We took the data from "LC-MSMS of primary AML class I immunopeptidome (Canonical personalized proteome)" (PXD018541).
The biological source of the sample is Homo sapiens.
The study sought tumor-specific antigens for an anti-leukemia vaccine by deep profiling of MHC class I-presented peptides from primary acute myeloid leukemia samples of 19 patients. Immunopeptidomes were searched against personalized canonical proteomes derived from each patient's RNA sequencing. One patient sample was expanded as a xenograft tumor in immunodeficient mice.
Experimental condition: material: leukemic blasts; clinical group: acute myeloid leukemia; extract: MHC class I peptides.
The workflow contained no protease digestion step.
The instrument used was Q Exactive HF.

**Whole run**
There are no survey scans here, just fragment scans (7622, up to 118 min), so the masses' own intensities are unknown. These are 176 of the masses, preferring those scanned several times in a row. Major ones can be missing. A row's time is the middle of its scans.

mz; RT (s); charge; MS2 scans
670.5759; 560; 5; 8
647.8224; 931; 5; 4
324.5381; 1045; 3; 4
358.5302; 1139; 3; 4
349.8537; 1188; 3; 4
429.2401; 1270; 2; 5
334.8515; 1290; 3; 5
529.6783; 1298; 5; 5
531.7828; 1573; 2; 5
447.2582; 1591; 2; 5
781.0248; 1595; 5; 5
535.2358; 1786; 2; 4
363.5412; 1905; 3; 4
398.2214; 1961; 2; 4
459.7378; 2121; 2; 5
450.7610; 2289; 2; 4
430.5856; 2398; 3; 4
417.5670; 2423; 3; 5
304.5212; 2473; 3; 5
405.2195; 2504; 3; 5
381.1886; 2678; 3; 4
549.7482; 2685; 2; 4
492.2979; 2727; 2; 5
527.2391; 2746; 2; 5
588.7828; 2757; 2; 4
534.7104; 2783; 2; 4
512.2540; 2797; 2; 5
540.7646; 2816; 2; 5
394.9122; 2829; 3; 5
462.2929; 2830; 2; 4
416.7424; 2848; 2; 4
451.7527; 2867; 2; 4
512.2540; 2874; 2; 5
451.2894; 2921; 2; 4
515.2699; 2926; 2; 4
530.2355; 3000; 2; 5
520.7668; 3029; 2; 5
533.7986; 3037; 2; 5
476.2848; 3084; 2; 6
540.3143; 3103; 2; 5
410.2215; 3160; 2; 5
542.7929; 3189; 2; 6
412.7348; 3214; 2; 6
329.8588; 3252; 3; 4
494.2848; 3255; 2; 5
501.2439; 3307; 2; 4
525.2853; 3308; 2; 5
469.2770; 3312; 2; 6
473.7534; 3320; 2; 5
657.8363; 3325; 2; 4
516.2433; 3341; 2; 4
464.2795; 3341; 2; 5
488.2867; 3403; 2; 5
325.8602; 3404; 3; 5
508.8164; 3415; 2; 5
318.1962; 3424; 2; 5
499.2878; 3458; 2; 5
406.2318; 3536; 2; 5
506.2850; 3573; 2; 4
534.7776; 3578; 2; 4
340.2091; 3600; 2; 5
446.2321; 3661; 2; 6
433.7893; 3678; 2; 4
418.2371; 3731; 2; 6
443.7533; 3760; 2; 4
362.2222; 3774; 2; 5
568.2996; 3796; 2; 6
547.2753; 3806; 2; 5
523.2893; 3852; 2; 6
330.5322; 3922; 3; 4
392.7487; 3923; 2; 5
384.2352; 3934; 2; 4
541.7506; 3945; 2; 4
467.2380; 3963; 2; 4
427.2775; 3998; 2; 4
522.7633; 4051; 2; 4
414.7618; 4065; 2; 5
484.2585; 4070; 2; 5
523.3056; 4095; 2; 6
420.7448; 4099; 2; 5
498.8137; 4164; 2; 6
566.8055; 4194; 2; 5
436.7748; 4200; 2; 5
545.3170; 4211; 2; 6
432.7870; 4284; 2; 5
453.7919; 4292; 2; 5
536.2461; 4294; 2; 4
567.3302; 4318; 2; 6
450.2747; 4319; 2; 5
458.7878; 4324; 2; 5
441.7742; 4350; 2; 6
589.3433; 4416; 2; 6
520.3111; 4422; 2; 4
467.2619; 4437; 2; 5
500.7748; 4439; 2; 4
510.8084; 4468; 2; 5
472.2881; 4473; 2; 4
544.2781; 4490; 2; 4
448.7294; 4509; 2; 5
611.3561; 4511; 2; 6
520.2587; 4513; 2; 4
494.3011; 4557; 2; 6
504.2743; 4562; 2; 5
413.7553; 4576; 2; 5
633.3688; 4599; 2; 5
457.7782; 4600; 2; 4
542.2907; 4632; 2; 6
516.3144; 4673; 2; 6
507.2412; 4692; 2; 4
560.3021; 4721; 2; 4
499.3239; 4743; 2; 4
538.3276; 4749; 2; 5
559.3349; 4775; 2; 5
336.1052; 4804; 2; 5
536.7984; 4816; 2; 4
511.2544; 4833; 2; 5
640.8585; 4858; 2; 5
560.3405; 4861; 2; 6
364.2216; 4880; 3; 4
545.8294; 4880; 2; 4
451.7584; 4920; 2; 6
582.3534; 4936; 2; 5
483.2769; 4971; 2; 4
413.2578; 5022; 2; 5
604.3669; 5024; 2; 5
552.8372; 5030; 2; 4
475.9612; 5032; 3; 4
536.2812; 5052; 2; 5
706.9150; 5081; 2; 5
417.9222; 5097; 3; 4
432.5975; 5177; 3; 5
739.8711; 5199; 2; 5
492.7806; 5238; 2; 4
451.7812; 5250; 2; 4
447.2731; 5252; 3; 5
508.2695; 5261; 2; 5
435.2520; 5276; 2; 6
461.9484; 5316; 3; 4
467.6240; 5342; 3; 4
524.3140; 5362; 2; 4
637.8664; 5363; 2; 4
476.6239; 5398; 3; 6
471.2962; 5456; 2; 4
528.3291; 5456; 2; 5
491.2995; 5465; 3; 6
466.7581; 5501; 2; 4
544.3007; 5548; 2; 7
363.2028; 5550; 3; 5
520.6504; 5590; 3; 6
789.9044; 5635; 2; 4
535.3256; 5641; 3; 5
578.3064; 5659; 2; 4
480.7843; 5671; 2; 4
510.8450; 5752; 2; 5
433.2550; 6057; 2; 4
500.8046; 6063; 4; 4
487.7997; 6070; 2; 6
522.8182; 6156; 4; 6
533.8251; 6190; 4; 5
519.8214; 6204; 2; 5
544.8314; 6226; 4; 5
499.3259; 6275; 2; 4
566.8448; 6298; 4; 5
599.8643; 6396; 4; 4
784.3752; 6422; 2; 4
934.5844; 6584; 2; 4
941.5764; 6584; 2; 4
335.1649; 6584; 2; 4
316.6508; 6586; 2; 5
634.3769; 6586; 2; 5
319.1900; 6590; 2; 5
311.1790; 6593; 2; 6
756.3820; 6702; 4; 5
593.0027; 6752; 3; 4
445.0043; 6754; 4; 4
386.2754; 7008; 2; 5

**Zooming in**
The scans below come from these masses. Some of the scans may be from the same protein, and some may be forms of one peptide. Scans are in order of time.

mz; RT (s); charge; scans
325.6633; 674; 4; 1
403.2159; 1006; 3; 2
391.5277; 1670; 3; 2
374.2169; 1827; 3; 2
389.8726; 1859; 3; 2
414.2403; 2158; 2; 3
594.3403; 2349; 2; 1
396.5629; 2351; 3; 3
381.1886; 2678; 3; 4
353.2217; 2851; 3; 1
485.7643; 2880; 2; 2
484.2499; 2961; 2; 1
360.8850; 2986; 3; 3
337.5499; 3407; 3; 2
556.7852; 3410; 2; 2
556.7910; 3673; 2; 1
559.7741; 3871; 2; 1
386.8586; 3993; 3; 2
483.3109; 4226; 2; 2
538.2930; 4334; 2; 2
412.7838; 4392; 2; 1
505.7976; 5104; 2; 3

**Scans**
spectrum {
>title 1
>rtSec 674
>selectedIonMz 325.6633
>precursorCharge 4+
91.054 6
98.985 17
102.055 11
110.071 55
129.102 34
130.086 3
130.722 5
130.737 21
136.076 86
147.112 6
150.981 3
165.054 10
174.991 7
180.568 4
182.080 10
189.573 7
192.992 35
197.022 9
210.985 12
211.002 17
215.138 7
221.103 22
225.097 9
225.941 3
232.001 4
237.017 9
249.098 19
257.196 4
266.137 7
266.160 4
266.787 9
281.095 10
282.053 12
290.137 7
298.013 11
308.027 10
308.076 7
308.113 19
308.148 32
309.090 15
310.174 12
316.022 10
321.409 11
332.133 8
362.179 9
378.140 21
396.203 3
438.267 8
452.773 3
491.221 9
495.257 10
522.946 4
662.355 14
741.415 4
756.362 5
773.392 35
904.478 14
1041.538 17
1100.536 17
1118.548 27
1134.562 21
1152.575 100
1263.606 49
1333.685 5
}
Candidate sequences:
* EEHLESHKKY: very high
Source protein: PALM2-AKAP2 fusion protein (PALM2AKAP2, Q9Y2D5)
Annotated peaks:
ion	m/z
y9-H2O	1152.575
imm(Y)	136.076
imm(H)	110.071
y6-H2O	773.392
b9	1118.548
b3-H2O	378.140
b9-H2O	1100.536
y8	1041.538
y5	662.355
y7	904.478
y2	310.174
a1	102.055
y1	182.080
int. SH	225.097
b4-H2O	491.221
y3	438.267
b3-H2O^2+	189.573
int. KK	257.196
int. HK	266.160
y6^2+	396.203

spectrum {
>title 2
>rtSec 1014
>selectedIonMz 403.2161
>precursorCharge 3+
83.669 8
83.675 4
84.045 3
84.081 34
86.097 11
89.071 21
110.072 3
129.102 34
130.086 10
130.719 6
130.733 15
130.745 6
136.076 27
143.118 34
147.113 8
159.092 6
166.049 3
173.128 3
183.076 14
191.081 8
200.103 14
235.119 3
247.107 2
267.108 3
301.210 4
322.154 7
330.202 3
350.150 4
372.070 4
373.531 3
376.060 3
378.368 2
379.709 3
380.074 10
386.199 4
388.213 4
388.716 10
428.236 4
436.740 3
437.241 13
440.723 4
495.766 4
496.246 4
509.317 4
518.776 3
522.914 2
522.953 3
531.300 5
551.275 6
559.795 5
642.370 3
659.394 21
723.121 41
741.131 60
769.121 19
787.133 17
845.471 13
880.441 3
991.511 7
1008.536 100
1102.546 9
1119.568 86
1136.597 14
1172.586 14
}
Candidate sequences:
* AQYWKRNNK: very high
Source protein: GPN-loop GTPase 1 (GPN1, Q9HCN4)
Annotated peaks:
ion	m/z
y7	1008.536
y8-NH3	1119.568
y1-H2O	129.102
imm(K-NH3)	84.081
imm(Y)	136.076
y5	659.394
y8	1136.597
b2	200.103
b2-NH3	183.076
y6	845.471
y1-NH3	130.086
y1	147.113
y7-NH3	991.511
int. YW-CO	322.154
imm(W)	159.092
y4	531.300
int. YW	350.150
imm(Q-NH3)	84.045
y5-NH3	642.370
y5^2+	330.202

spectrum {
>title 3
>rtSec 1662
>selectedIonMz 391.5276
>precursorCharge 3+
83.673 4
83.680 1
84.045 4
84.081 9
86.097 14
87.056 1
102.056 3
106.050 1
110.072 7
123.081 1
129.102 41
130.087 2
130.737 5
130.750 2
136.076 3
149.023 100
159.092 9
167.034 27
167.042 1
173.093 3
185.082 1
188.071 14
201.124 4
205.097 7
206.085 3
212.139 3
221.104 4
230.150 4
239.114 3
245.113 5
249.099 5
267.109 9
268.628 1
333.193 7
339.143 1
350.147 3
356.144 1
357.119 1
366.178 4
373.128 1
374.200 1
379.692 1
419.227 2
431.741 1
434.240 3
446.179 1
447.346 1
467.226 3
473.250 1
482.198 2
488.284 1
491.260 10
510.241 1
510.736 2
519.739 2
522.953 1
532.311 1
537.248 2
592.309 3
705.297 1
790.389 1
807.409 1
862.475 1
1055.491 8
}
Candidate sequences:
* VEHTNTGTKW: very high
Source protein: Glycogen phosphorylase, liver form (PYGL, P06737)
Annotated peaks:
ion	m/z
y4	491.260
imm(K-NH3)	84.081
imm(W)	159.092
y9-H2O	1055.491
y2	333.193
imm(H)	110.072
y1	205.097
a2	201.124
b3	366.178
imm(E-H2O)	84.045
y5	592.309
b4	467.226
y3	434.240
imm(E)	102.056
y9^2+	537.248
y7	807.409
y4-H2O	473.250
imm(N)	87.056

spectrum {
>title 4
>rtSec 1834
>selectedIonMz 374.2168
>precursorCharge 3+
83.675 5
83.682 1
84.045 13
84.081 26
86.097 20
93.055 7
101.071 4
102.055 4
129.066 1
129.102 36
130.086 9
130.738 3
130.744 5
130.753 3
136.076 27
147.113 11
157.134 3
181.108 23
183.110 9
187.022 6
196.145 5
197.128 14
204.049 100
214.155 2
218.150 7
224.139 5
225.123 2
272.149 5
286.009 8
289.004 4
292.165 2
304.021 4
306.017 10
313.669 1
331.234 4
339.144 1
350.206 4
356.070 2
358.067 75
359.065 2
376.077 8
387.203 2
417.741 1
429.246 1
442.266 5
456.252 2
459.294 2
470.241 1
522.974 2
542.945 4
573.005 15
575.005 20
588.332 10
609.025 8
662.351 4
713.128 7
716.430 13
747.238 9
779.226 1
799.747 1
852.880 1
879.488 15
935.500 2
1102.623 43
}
Candidate sequences:
* QLYKEQLAK: very high
Source protein: Myosin-9 (MYH9, P35579)
Annotated peaks:
ion	m/z
y1-H2O	129.102
imm(Y)	136.076
imm(K-NH3)	84.081
imm(L/I)	86.097
y7	879.488
y6	716.430
imm(E-H2O)	84.045
y1	147.113
y5	588.332
y1-NH3	130.086
y2	218.150
b2-H2O	224.139
y4-NH3	442.266
y3	331.234
b5	662.351
y6-NH3^2+	350.206
a1	101.071
imm(E)	102.055
b3-H2O	387.203
y4	459.294
a2	214.155
b2-NH3	225.123

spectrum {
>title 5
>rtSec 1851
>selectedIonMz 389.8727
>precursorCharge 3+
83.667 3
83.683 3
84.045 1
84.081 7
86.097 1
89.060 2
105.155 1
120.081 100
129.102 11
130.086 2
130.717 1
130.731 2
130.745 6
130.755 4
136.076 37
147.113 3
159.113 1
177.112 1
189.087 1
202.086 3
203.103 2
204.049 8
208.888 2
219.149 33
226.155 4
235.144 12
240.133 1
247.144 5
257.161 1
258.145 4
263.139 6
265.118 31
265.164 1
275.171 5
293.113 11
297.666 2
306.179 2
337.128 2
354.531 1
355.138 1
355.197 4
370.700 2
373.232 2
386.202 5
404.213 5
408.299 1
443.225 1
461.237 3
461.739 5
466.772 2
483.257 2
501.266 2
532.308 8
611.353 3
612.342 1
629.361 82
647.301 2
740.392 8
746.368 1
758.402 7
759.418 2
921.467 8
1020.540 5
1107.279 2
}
Candidate sequences:
* FVYEPKEQK: very high
Source protein: Gamma-interferon-inducible protein 16 (IFI16, Q16666)
Annotated peaks:
ion	m/z
imm(F)	120.081
y5	629.361
imm(Y)	136.076
a2	219.149
int. YE-CO	265.118
int. VY-CO	235.144
int. YE	293.113
y1-H2O	129.102
y4	532.308
y6-H2O	740.392
y7	921.467
y6	758.402
imm(K-NH3)	84.081
int. VY	263.139
y3-H2O	386.202
b2	247.144
y3	404.213
y8	1020.540
y2	275.171
int. PK	226.155
y2-NH3	258.145
int. EPK	355.197
y1	147.113
y7^2+	461.237
y5-H2O	611.353
y5-H2O^2+	306.179
int. PKEQ	483.257
y6-H2O^2+	370.700
y1-NH3	130.086
imm(E-H2O)	84.045
y2-H2O	257.161

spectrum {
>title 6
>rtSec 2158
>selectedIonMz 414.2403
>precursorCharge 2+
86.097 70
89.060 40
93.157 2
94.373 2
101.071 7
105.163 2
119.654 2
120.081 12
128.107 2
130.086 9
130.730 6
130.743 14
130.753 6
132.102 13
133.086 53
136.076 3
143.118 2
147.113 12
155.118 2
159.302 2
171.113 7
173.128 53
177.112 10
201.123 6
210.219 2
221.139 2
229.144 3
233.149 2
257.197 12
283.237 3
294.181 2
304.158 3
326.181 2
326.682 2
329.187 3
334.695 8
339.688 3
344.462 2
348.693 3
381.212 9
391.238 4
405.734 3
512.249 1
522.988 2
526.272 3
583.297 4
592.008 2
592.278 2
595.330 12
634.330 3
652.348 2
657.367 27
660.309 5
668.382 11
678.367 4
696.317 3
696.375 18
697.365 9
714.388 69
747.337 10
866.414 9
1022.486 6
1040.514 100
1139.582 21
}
Candidate sequences: no confident match

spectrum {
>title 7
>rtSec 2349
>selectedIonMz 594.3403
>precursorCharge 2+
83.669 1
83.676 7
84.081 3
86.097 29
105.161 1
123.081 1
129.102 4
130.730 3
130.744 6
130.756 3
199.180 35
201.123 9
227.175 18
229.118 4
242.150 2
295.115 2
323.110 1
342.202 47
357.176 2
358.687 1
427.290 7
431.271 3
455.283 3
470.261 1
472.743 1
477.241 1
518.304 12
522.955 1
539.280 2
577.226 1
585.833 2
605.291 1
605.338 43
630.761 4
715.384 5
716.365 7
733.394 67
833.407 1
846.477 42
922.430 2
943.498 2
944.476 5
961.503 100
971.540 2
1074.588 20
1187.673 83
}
Candidate sequences:
* LLDIQSSGRAK: very high
Source protein: Eukaryotic translation initiation factor 3 subunit C-like protein (EIF3CL, B5ME19) (or a close relative)
Annotated peaks:
ion	m/z
y9	961.503
parent	1187.673
y7	733.394
b3	342.202
y6	605.338
y8	846.477
a2	199.180
imm(L/I)	86.097
y10	1074.588
b2	227.175
y5	518.304
y2-NH3	201.123
a4	427.290
y7-NH3	716.365
y9-NH3	944.476
y7-H2O	715.384
int. LD	229.118
y1-H2O	129.102
y4	431.271
imm(K-NH3)	84.081
b4	455.283
int. DIQ	357.176
int. IQ	242.150
y9-H2O	943.498
int. LDIQ	470.261
y7-NH3^2+	358.687
y9-NH3^2+	472.743

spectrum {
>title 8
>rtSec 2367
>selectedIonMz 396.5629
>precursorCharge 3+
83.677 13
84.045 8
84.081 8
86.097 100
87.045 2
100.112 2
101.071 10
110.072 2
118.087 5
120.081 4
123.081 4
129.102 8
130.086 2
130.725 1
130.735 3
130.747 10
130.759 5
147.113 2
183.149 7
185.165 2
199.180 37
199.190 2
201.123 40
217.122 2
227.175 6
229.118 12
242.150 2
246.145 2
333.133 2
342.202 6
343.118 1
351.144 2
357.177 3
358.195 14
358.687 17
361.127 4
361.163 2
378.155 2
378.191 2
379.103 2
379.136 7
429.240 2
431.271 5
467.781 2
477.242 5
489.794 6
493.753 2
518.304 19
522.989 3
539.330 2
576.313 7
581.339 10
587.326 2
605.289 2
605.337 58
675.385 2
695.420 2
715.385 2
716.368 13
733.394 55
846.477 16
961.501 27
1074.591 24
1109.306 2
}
The same neutral mass as scan 7, at another charge and at about the same time. The peaks in common include scan 7's b3, y4, y5, y6, y7, y8, y9 and y10.
Candidate sequences:
* LLDIQSSGRAK: very high
Source protein: Eukaryotic translation initiation factor 3 subunit C-like protein (EIF3CL, B5ME19) (or a close relative)
Annotated peaks:
ion	m/z
imm(L/I)	86.097
y6	605.337
y7	733.394
y2-NH3	201.123
a2	199.180
y9	961.501
y10	1074.591
y5	518.304
y7-NH3^2+	358.687
y8	846.477
y7-H2O^2+	358.195
y7-NH3	716.368
int. LD	229.118
imm(Q)	101.071
imm(K-NH3)	84.081
imm(Q-NH3)	84.045
y1-H2O	129.102
b3	342.202
b2	227.175
y4	431.271
int. DIQ	357.177
int. IQ	242.150
y7-H2O	715.385
y1	147.113
y6-H2O	587.326
y1-NH3	130.086

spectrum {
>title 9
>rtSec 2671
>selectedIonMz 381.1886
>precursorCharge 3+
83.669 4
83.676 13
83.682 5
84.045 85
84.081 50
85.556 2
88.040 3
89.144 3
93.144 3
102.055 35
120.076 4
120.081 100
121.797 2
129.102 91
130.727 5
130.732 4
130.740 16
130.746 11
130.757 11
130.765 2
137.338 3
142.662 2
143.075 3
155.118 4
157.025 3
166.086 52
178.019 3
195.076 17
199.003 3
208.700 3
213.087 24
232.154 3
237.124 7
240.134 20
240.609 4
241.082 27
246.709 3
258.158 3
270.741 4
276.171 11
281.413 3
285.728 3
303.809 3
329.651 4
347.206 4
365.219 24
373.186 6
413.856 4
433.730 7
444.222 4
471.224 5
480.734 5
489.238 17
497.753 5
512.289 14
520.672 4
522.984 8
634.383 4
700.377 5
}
Candidate sequences: unidentified

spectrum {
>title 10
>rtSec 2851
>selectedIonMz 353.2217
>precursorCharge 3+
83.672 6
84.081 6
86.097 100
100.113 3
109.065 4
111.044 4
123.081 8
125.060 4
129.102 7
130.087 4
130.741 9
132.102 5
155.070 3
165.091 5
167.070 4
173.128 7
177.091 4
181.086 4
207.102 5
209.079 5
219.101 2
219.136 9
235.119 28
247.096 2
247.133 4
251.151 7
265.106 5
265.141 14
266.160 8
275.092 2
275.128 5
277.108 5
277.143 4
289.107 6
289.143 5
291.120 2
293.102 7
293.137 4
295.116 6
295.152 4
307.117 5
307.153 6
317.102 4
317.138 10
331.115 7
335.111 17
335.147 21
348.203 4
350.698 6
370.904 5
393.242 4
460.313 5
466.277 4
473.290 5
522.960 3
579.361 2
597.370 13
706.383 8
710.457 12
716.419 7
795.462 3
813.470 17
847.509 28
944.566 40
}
Candidate sequences:
* IPHIHKSLI: very high
Source protein: Histone H2A.Z (H2AZ1, P0C0S5) (or a close relative)
Annotated peaks:
ion	m/z
imm(L/I)	86.097
y8	944.566
y7	847.509
int. PH	235.119
b7	813.470
y5	597.370
y6	710.457
int. HK	266.160
int. HI	251.151
imm(K-NH3)	84.081
y1	132.102
y4	460.313
int. IHKS	466.277
b3	348.203
b7-H2O	795.462
y5-H2O	579.361

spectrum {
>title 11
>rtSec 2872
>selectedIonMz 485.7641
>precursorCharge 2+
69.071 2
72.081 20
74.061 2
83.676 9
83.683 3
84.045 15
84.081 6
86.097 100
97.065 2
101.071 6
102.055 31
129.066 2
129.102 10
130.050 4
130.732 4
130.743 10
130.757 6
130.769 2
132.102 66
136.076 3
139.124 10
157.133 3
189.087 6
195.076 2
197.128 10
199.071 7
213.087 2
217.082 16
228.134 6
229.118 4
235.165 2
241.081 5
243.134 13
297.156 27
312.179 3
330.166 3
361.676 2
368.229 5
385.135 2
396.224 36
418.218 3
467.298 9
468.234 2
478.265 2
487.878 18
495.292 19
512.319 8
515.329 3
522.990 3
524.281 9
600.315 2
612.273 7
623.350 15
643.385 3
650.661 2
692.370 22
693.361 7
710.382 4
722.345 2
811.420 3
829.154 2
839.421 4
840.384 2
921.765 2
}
Candidate sequences:
* VPAQVQSEI: very high
Source protein: E3 ubiquitin-protein ligase RNF34 (RNF34, Q969K3)
Annotated peaks:
ion	m/z
imm(L/I)	86.097
y1	132.102
b4	396.224
imm(E)	102.055
int. PAQ	297.156
b7-H2O	692.370
imm(V)	72.081
b5	495.292
int. SE	217.082
imm(E-H2O)	84.045
b6	623.350
y2-H2O	243.134
b2	197.128
a5	467.298
int. PAQVQ	524.281
int. SE-H2O	199.071
b7-NH3	693.361
imm(Q)	101.071
int. QV	228.134
int. SE-CO	189.087
a4	368.229
b7	710.382
b8	839.421
y3-H2O	330.166
b5-NH3	478.265

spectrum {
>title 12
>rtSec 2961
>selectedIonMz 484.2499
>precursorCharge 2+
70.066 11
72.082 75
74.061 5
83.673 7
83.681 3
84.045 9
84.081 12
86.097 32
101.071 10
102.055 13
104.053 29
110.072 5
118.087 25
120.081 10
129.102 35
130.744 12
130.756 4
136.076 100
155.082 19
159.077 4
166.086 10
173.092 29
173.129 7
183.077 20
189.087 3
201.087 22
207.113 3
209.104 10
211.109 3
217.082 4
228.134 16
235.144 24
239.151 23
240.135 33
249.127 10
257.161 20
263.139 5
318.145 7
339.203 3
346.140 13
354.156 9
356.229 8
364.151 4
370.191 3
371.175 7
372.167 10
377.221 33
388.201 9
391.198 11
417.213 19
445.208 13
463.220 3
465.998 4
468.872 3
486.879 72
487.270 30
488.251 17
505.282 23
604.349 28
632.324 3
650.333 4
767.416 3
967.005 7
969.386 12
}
Candidate sequences:
* EAYVQKMV: very high
Source protein: Terminal nucleotidyltransferase 5A (TENT5A, Q96IP4)
Annotated peaks:
ion	m/z
imm(Y)	136.076
imm(V)	72.082
y3	377.221
y4-H2O	487.270
a2	173.092
imm(M)	104.053
y5	604.349
y1	118.087
int. YV-CO	235.144
y4	505.282
b2	201.087
int. QK	257.161
b2-H2O	183.077
y4-NH3	488.251
int. VQ	228.134
b3-H2O	346.140
b4-H2O	445.208
a1	102.055
imm(K-NH3)	84.081
int. YVQ	391.198
y2	249.127
imm(Q)	101.071
int. QKM	388.201
imm(E-H2O)	84.045
int. VQK	356.229
int. YV	263.139
b3	364.151
b4	463.220
y6	767.416

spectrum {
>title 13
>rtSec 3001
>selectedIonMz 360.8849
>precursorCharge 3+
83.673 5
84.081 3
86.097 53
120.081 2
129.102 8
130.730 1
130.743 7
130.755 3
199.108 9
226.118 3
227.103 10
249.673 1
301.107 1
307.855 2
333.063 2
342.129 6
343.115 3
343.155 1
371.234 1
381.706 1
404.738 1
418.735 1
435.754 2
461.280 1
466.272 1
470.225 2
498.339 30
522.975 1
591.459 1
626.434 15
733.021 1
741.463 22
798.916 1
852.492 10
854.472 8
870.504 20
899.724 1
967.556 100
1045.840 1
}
Candidate sequences:
* LPEDKPRLI: very high
Source protein: Queuine tRNA-ribosyltransferase accessory subunit 2 (QTRT2, Q9H974)
Annotated peaks:
ion	m/z
y8	967.556
imm(L/I)	86.097
y4	498.339
y6	741.463
y7	870.504
y5	626.434
y7-H2O	852.492
int. PE	227.103
int. PE-CO	199.108
int. PED	342.129
imm(K-NH3)	84.081
y7^2+	435.754
int. PEDK	470.225
b8-H2O^2+	466.272
y6^2+	371.234
y4^2+	249.673
b7^2+	418.735

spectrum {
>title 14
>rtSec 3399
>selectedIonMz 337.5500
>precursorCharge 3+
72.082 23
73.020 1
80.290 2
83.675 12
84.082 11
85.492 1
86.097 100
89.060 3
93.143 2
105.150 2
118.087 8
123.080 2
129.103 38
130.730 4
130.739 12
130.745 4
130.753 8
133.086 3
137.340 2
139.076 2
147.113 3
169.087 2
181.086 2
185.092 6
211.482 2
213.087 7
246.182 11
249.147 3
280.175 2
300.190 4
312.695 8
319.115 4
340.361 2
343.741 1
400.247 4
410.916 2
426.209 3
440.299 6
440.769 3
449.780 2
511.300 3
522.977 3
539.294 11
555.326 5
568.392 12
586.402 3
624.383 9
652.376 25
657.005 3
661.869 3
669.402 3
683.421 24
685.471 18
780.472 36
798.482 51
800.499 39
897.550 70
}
Candidate sequences:
* LPDGRIIKV: very high
Source protein: Actin-related protein 2 (ACTR2, P61160)
Annotated peaks:
ion	m/z
imm(L/I)	86.097
y8	897.550
y7	800.499
b6	652.376
imm(V)	72.082
y6	685.471
y2	246.182
imm(K-NH3)	84.082
b5	539.294
a6	624.383
y1	118.087
int. PD	213.087
int. GRII	440.299
int. PD-CO	185.092
y8-NH3^2+	440.769
a5	511.300
int. PDGR	426.209

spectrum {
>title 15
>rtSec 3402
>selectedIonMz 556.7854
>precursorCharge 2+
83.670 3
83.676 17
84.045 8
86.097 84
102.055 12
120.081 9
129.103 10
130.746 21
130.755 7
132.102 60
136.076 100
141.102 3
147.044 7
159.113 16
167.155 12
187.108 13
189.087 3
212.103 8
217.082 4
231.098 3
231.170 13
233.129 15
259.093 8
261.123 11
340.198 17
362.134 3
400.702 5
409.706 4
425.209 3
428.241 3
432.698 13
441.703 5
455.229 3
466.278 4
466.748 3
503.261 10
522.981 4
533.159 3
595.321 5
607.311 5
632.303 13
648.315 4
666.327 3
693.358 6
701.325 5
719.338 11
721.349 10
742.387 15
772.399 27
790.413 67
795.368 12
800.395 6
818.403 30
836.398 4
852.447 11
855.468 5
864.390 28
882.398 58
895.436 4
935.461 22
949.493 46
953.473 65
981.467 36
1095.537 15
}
Candidate sequences:
* YPNKYESVI: very high
Source protein: AP-1 complex subunit beta-1 (AP1B1, Q10567)
Annotated peaks:
ion	m/z
imm(Y)	136.076
imm(L/I)	86.097
a8	953.473
y1	132.102
b7	882.398
y8	949.493
b8	981.467
b7-H2O	864.390
int. PNK	340.198
int. SV-CO	159.113
a2	233.129
int. PNKYE	632.303
y2	231.170
b7-H2O^2+	432.698
int. SV	187.108
b6	795.368
imm(E)	102.055
y7	852.447
b2	261.123
int. PNKYES	719.338
b4	503.261
int. PN	212.103
imm(E-H2O)	84.045
b7^2+	441.703
int. ES	217.082
b5-H2O	648.315
b5	666.327
int. ES-CO	189.087

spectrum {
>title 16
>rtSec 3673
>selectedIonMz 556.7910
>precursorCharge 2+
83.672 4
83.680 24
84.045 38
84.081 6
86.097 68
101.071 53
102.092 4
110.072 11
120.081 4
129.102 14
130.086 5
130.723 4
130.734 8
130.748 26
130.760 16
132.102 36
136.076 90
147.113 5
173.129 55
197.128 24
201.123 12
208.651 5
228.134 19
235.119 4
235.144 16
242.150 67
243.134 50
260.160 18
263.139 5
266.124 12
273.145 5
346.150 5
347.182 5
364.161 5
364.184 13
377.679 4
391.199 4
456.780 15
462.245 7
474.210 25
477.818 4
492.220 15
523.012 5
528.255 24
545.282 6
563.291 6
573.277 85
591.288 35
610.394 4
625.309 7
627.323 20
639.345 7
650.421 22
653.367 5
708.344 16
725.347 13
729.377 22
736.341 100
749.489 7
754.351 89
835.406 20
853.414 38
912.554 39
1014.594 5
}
Candidate sequences:
* EPHQVYVQI: very high
Source protein: Origin recognition complex subunit 1 (ORC1, Q13415)
Annotated peaks:
ion	m/z
b6-H2O	736.341
imm(Y)	136.076
b6	754.351
b5-H2O	573.277
imm(L/I)	86.097
y2-H2O	242.150
imm(Q)	101.071
y2-NH3	243.134
b7	853.414
imm(E-H2O)	84.045
y1	132.102
b5	591.288
b4-H2O	474.210
int. HQVY	528.255
b7-H2O	835.406
int. QV	228.134
y2	260.160
int. VY-CO	235.144
b4	492.220
int. HQ	266.124
imm(H)	110.072
int. PHQV	462.245
int. PHQVY	625.309
a5	563.291
b3-H2O	346.150
b3	364.161
int. VY	263.139
b6^2+	377.679
int. QVY	391.199
int. PH	235.119

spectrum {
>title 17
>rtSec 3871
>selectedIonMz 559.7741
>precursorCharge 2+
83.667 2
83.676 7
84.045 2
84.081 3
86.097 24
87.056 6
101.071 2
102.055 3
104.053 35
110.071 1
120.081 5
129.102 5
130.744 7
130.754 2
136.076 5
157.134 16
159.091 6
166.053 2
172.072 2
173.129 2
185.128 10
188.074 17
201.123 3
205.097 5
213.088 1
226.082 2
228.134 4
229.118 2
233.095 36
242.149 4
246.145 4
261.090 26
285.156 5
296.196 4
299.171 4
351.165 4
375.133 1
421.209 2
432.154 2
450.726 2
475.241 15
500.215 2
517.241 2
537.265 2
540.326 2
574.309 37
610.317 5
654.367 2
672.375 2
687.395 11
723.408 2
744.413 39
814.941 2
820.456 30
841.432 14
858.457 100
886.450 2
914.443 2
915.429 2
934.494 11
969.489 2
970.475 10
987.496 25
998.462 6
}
Candidate sequences:
* MENGIVRNW: very high
Source protein: Actin-related protein 2 (ACTR2, P61160)
Annotated peaks:
ion	m/z
y7	858.457
y6	744.413
y4	574.309
a2	233.095
imm(M)	104.053
b2	261.090
y8	987.496
imm(L/I)	86.097
y3	475.241
y7-NH3	841.432
y5	687.395
y8-NH3	970.475
imm(N)	87.056
imm(W)	159.091
y1	205.097
int. NGI	285.156
imm(E)	102.055
b4	432.154
b8	914.443
y8-H2O	969.489
a8	886.450
int. NG	172.072
imm(E-H2O)	84.045
b3	375.133

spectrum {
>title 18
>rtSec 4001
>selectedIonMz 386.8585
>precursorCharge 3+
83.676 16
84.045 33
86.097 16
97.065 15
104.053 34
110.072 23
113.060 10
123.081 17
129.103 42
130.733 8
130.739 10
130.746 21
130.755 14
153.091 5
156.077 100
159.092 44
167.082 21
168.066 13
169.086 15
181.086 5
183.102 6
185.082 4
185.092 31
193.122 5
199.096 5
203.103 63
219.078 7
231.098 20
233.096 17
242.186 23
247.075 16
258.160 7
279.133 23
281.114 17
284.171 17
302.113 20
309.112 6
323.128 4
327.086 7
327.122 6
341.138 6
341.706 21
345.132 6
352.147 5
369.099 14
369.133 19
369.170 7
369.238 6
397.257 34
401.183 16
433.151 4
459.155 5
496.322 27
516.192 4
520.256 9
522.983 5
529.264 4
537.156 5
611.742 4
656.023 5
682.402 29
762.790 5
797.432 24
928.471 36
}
Candidate sequences:
* TEMDWVLKH: very high
Source protein: Heterogeneous nuclear ribonucleoprotein F (HNRNPF, P52597)
Annotated peaks:
ion	m/z
y1	156.077
a2	203.103
imm(W)	159.092
y7	928.471
y3	397.257
imm(M)	104.053
imm(E-H2O)	84.045
y5	682.402
y4	496.322
y6	797.432
imm(H)	110.072
int. LK	242.186
y5^2+	341.706
b2	231.098
int. DW	302.113
y2	284.171
imm(L/I)	86.097
int. MD	247.075
int. DWV	401.183
y8-H2O^2+	520.256
int. MD-CO	219.078
b4-H2O	459.155
int. MDW	433.151
y8^2+	529.264

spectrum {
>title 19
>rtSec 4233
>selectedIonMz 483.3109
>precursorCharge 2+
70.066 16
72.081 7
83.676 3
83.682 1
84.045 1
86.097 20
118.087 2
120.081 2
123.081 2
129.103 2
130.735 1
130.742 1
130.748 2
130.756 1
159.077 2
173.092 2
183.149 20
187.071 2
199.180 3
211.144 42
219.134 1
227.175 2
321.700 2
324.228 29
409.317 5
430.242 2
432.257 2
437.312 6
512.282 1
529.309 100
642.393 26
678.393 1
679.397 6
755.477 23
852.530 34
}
Candidate sequences:
* LPLLPGRTV: high
Source protein: Telomerase protein component 1 (TEP1, Q99973)
Annotated peaks:
ion	m/z
y5	529.309
b2	211.144
y8	852.530
b3	324.228
y6	642.393
y7	755.477
a2	183.149
imm(L/I)	86.097
imm(P)	70.066
imm(V)	72.081
b4	437.312
a4	409.317
int. LL-CO	199.180
y6^2+	321.700
int. LL	227.175
y1	118.087
y4	432.257
y2	219.134
y5-NH3	512.282

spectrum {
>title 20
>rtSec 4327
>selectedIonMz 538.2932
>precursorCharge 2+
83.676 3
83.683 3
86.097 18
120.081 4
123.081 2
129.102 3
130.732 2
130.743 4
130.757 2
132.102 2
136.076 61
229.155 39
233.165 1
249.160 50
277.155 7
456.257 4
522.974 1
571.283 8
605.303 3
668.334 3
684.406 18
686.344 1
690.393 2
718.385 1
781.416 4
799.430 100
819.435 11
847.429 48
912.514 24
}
Candidate sequences:
* YLDGRLEPL: very high
Source protein: CCAAT/enhancer-binding protein alpha (CEBPA, P49715)
Annotated peaks:
ion	m/z
y7	799.430
imm(Y)	136.076
a2	249.160
b7	847.429
y2	229.155
y8	912.514
y6	684.406
imm(L/I)	86.097
a7	819.435
b2	277.155
y7-H2O	781.416
int. GRLE	456.257
b5	605.303
a6	690.393
y1	132.102
b6	718.385

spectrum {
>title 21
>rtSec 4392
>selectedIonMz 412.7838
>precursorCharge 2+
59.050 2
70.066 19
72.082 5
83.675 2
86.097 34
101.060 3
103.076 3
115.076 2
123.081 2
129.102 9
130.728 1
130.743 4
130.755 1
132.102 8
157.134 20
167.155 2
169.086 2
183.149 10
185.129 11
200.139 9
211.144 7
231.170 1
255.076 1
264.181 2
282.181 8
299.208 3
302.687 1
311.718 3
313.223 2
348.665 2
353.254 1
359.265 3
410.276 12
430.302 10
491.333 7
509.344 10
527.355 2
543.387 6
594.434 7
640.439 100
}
Candidate sequences:
* LAPLAKVI: very high
Source protein: Glyceraldehyde-3-phosphate dehydrogenase (GAPDH, P04406) (or a close relative)
Annotated peaks:
ion	m/z
y6	640.439
imm(L/I)	86.097
a2	157.134
imm(P)	70.066
int. PLAK	410.276
b2	185.129
int. PL-CO	183.149
int. PLAKV	509.344
y4	430.302
int. AK	200.139
y1	132.102
b3	282.181
int. PL	211.144
y5	543.387
imm(V)	72.082
y3	359.265
int. AKV	299.208
int. LAK	313.223
y2	231.170

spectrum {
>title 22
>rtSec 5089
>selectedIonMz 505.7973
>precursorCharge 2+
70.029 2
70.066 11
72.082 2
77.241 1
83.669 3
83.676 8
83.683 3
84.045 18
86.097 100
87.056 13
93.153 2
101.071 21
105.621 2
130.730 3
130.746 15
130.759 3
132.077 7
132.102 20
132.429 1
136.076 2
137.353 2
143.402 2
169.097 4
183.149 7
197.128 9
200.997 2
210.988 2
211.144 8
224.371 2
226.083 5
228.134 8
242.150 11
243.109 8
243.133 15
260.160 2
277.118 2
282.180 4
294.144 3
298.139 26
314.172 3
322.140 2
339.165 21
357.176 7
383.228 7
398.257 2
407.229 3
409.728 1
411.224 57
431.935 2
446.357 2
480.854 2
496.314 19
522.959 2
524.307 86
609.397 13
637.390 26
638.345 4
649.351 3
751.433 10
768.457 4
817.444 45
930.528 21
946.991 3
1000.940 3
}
Candidate sequences:
* LPAELINQI: very high
Source protein: Nucleus accumbens-associated protein 1 (NACC1, Q96RE7)
Annotated peaks:
ion	m/z
imm(L/I)	86.097
b5	524.307
b4	411.224
b6	637.390
int. PAE	298.139
imm(Q)	101.071
y1	132.102
a5	496.314
imm(E-H2O)	84.045
y2-NH3	243.133
imm(N)	87.056
a6	609.397
y2-H2O	242.150
imm(P)	70.066
b7	751.433
int. NQ	243.109
b2	211.144
int. IN	228.134
y3-NH3	357.176
a4	383.228
a2	183.149
b3	282.180
int. PA	169.097
int. AEL	314.172
y2	260.160

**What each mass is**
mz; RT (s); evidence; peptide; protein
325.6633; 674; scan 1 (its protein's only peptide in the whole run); EEHLESHKKY; PALM2AKAP2 (rests on one peptide)
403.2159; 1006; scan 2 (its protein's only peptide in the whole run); AQYWKRNNK; GPN1 (rests on one peptide)
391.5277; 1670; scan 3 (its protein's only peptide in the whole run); VEHTNTGTKW; PYGL (rests on one peptide)
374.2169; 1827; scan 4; QLYKEQLAK; MYH9
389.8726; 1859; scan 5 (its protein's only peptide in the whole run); FVYEPKEQK; IFI16 (rests on one peptide)
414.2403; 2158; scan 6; not assigned; -
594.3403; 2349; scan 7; LLDIQSSGRAK; EIF3CL (or a close relative)
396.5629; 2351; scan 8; LLDIQSSGRAK; EIF3CL (or a close relative)
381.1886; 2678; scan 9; not assigned; -
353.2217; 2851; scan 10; IPHIHKSLI; H2AZ1 (or a close relative)
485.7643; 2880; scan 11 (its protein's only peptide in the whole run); VPAQVQSEI; RNF34 (rests on one peptide)
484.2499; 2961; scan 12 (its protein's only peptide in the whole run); EAYVQKMV; TENT5A (rests on one peptide)
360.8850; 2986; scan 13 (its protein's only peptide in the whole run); LPEDKPRLI; QTRT2 (rests on one peptide)
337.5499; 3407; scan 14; LPDGRIIKV; ACTR2
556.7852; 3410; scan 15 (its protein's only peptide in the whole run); YPNKYESVI; AP1B1 (rests on one peptide)
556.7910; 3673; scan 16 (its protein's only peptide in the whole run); EPHQVYVQI; ORC1 (rests on one peptide)
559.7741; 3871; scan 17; MENGIVRNW; ACTR2
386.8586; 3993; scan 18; TEMDWVLKH; HNRNPF
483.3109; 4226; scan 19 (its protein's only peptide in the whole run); LPLLPGRTV; TEP1 (rests on one peptide)
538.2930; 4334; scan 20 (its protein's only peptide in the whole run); YLDGRLEPL; CEBPA (rests on one peptide)
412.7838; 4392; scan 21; LAPLAKVI; GAPDH (or a close relative)
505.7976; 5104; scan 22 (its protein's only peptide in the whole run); LPAELINQI; NACC1 (rests on one peptide)

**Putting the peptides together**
- Scans 14 and 17: 2 peptides of Actin-related protein 2 (ACTR2, P61160). These scans cover residues 74-82 and 246-254 of its 394 residues.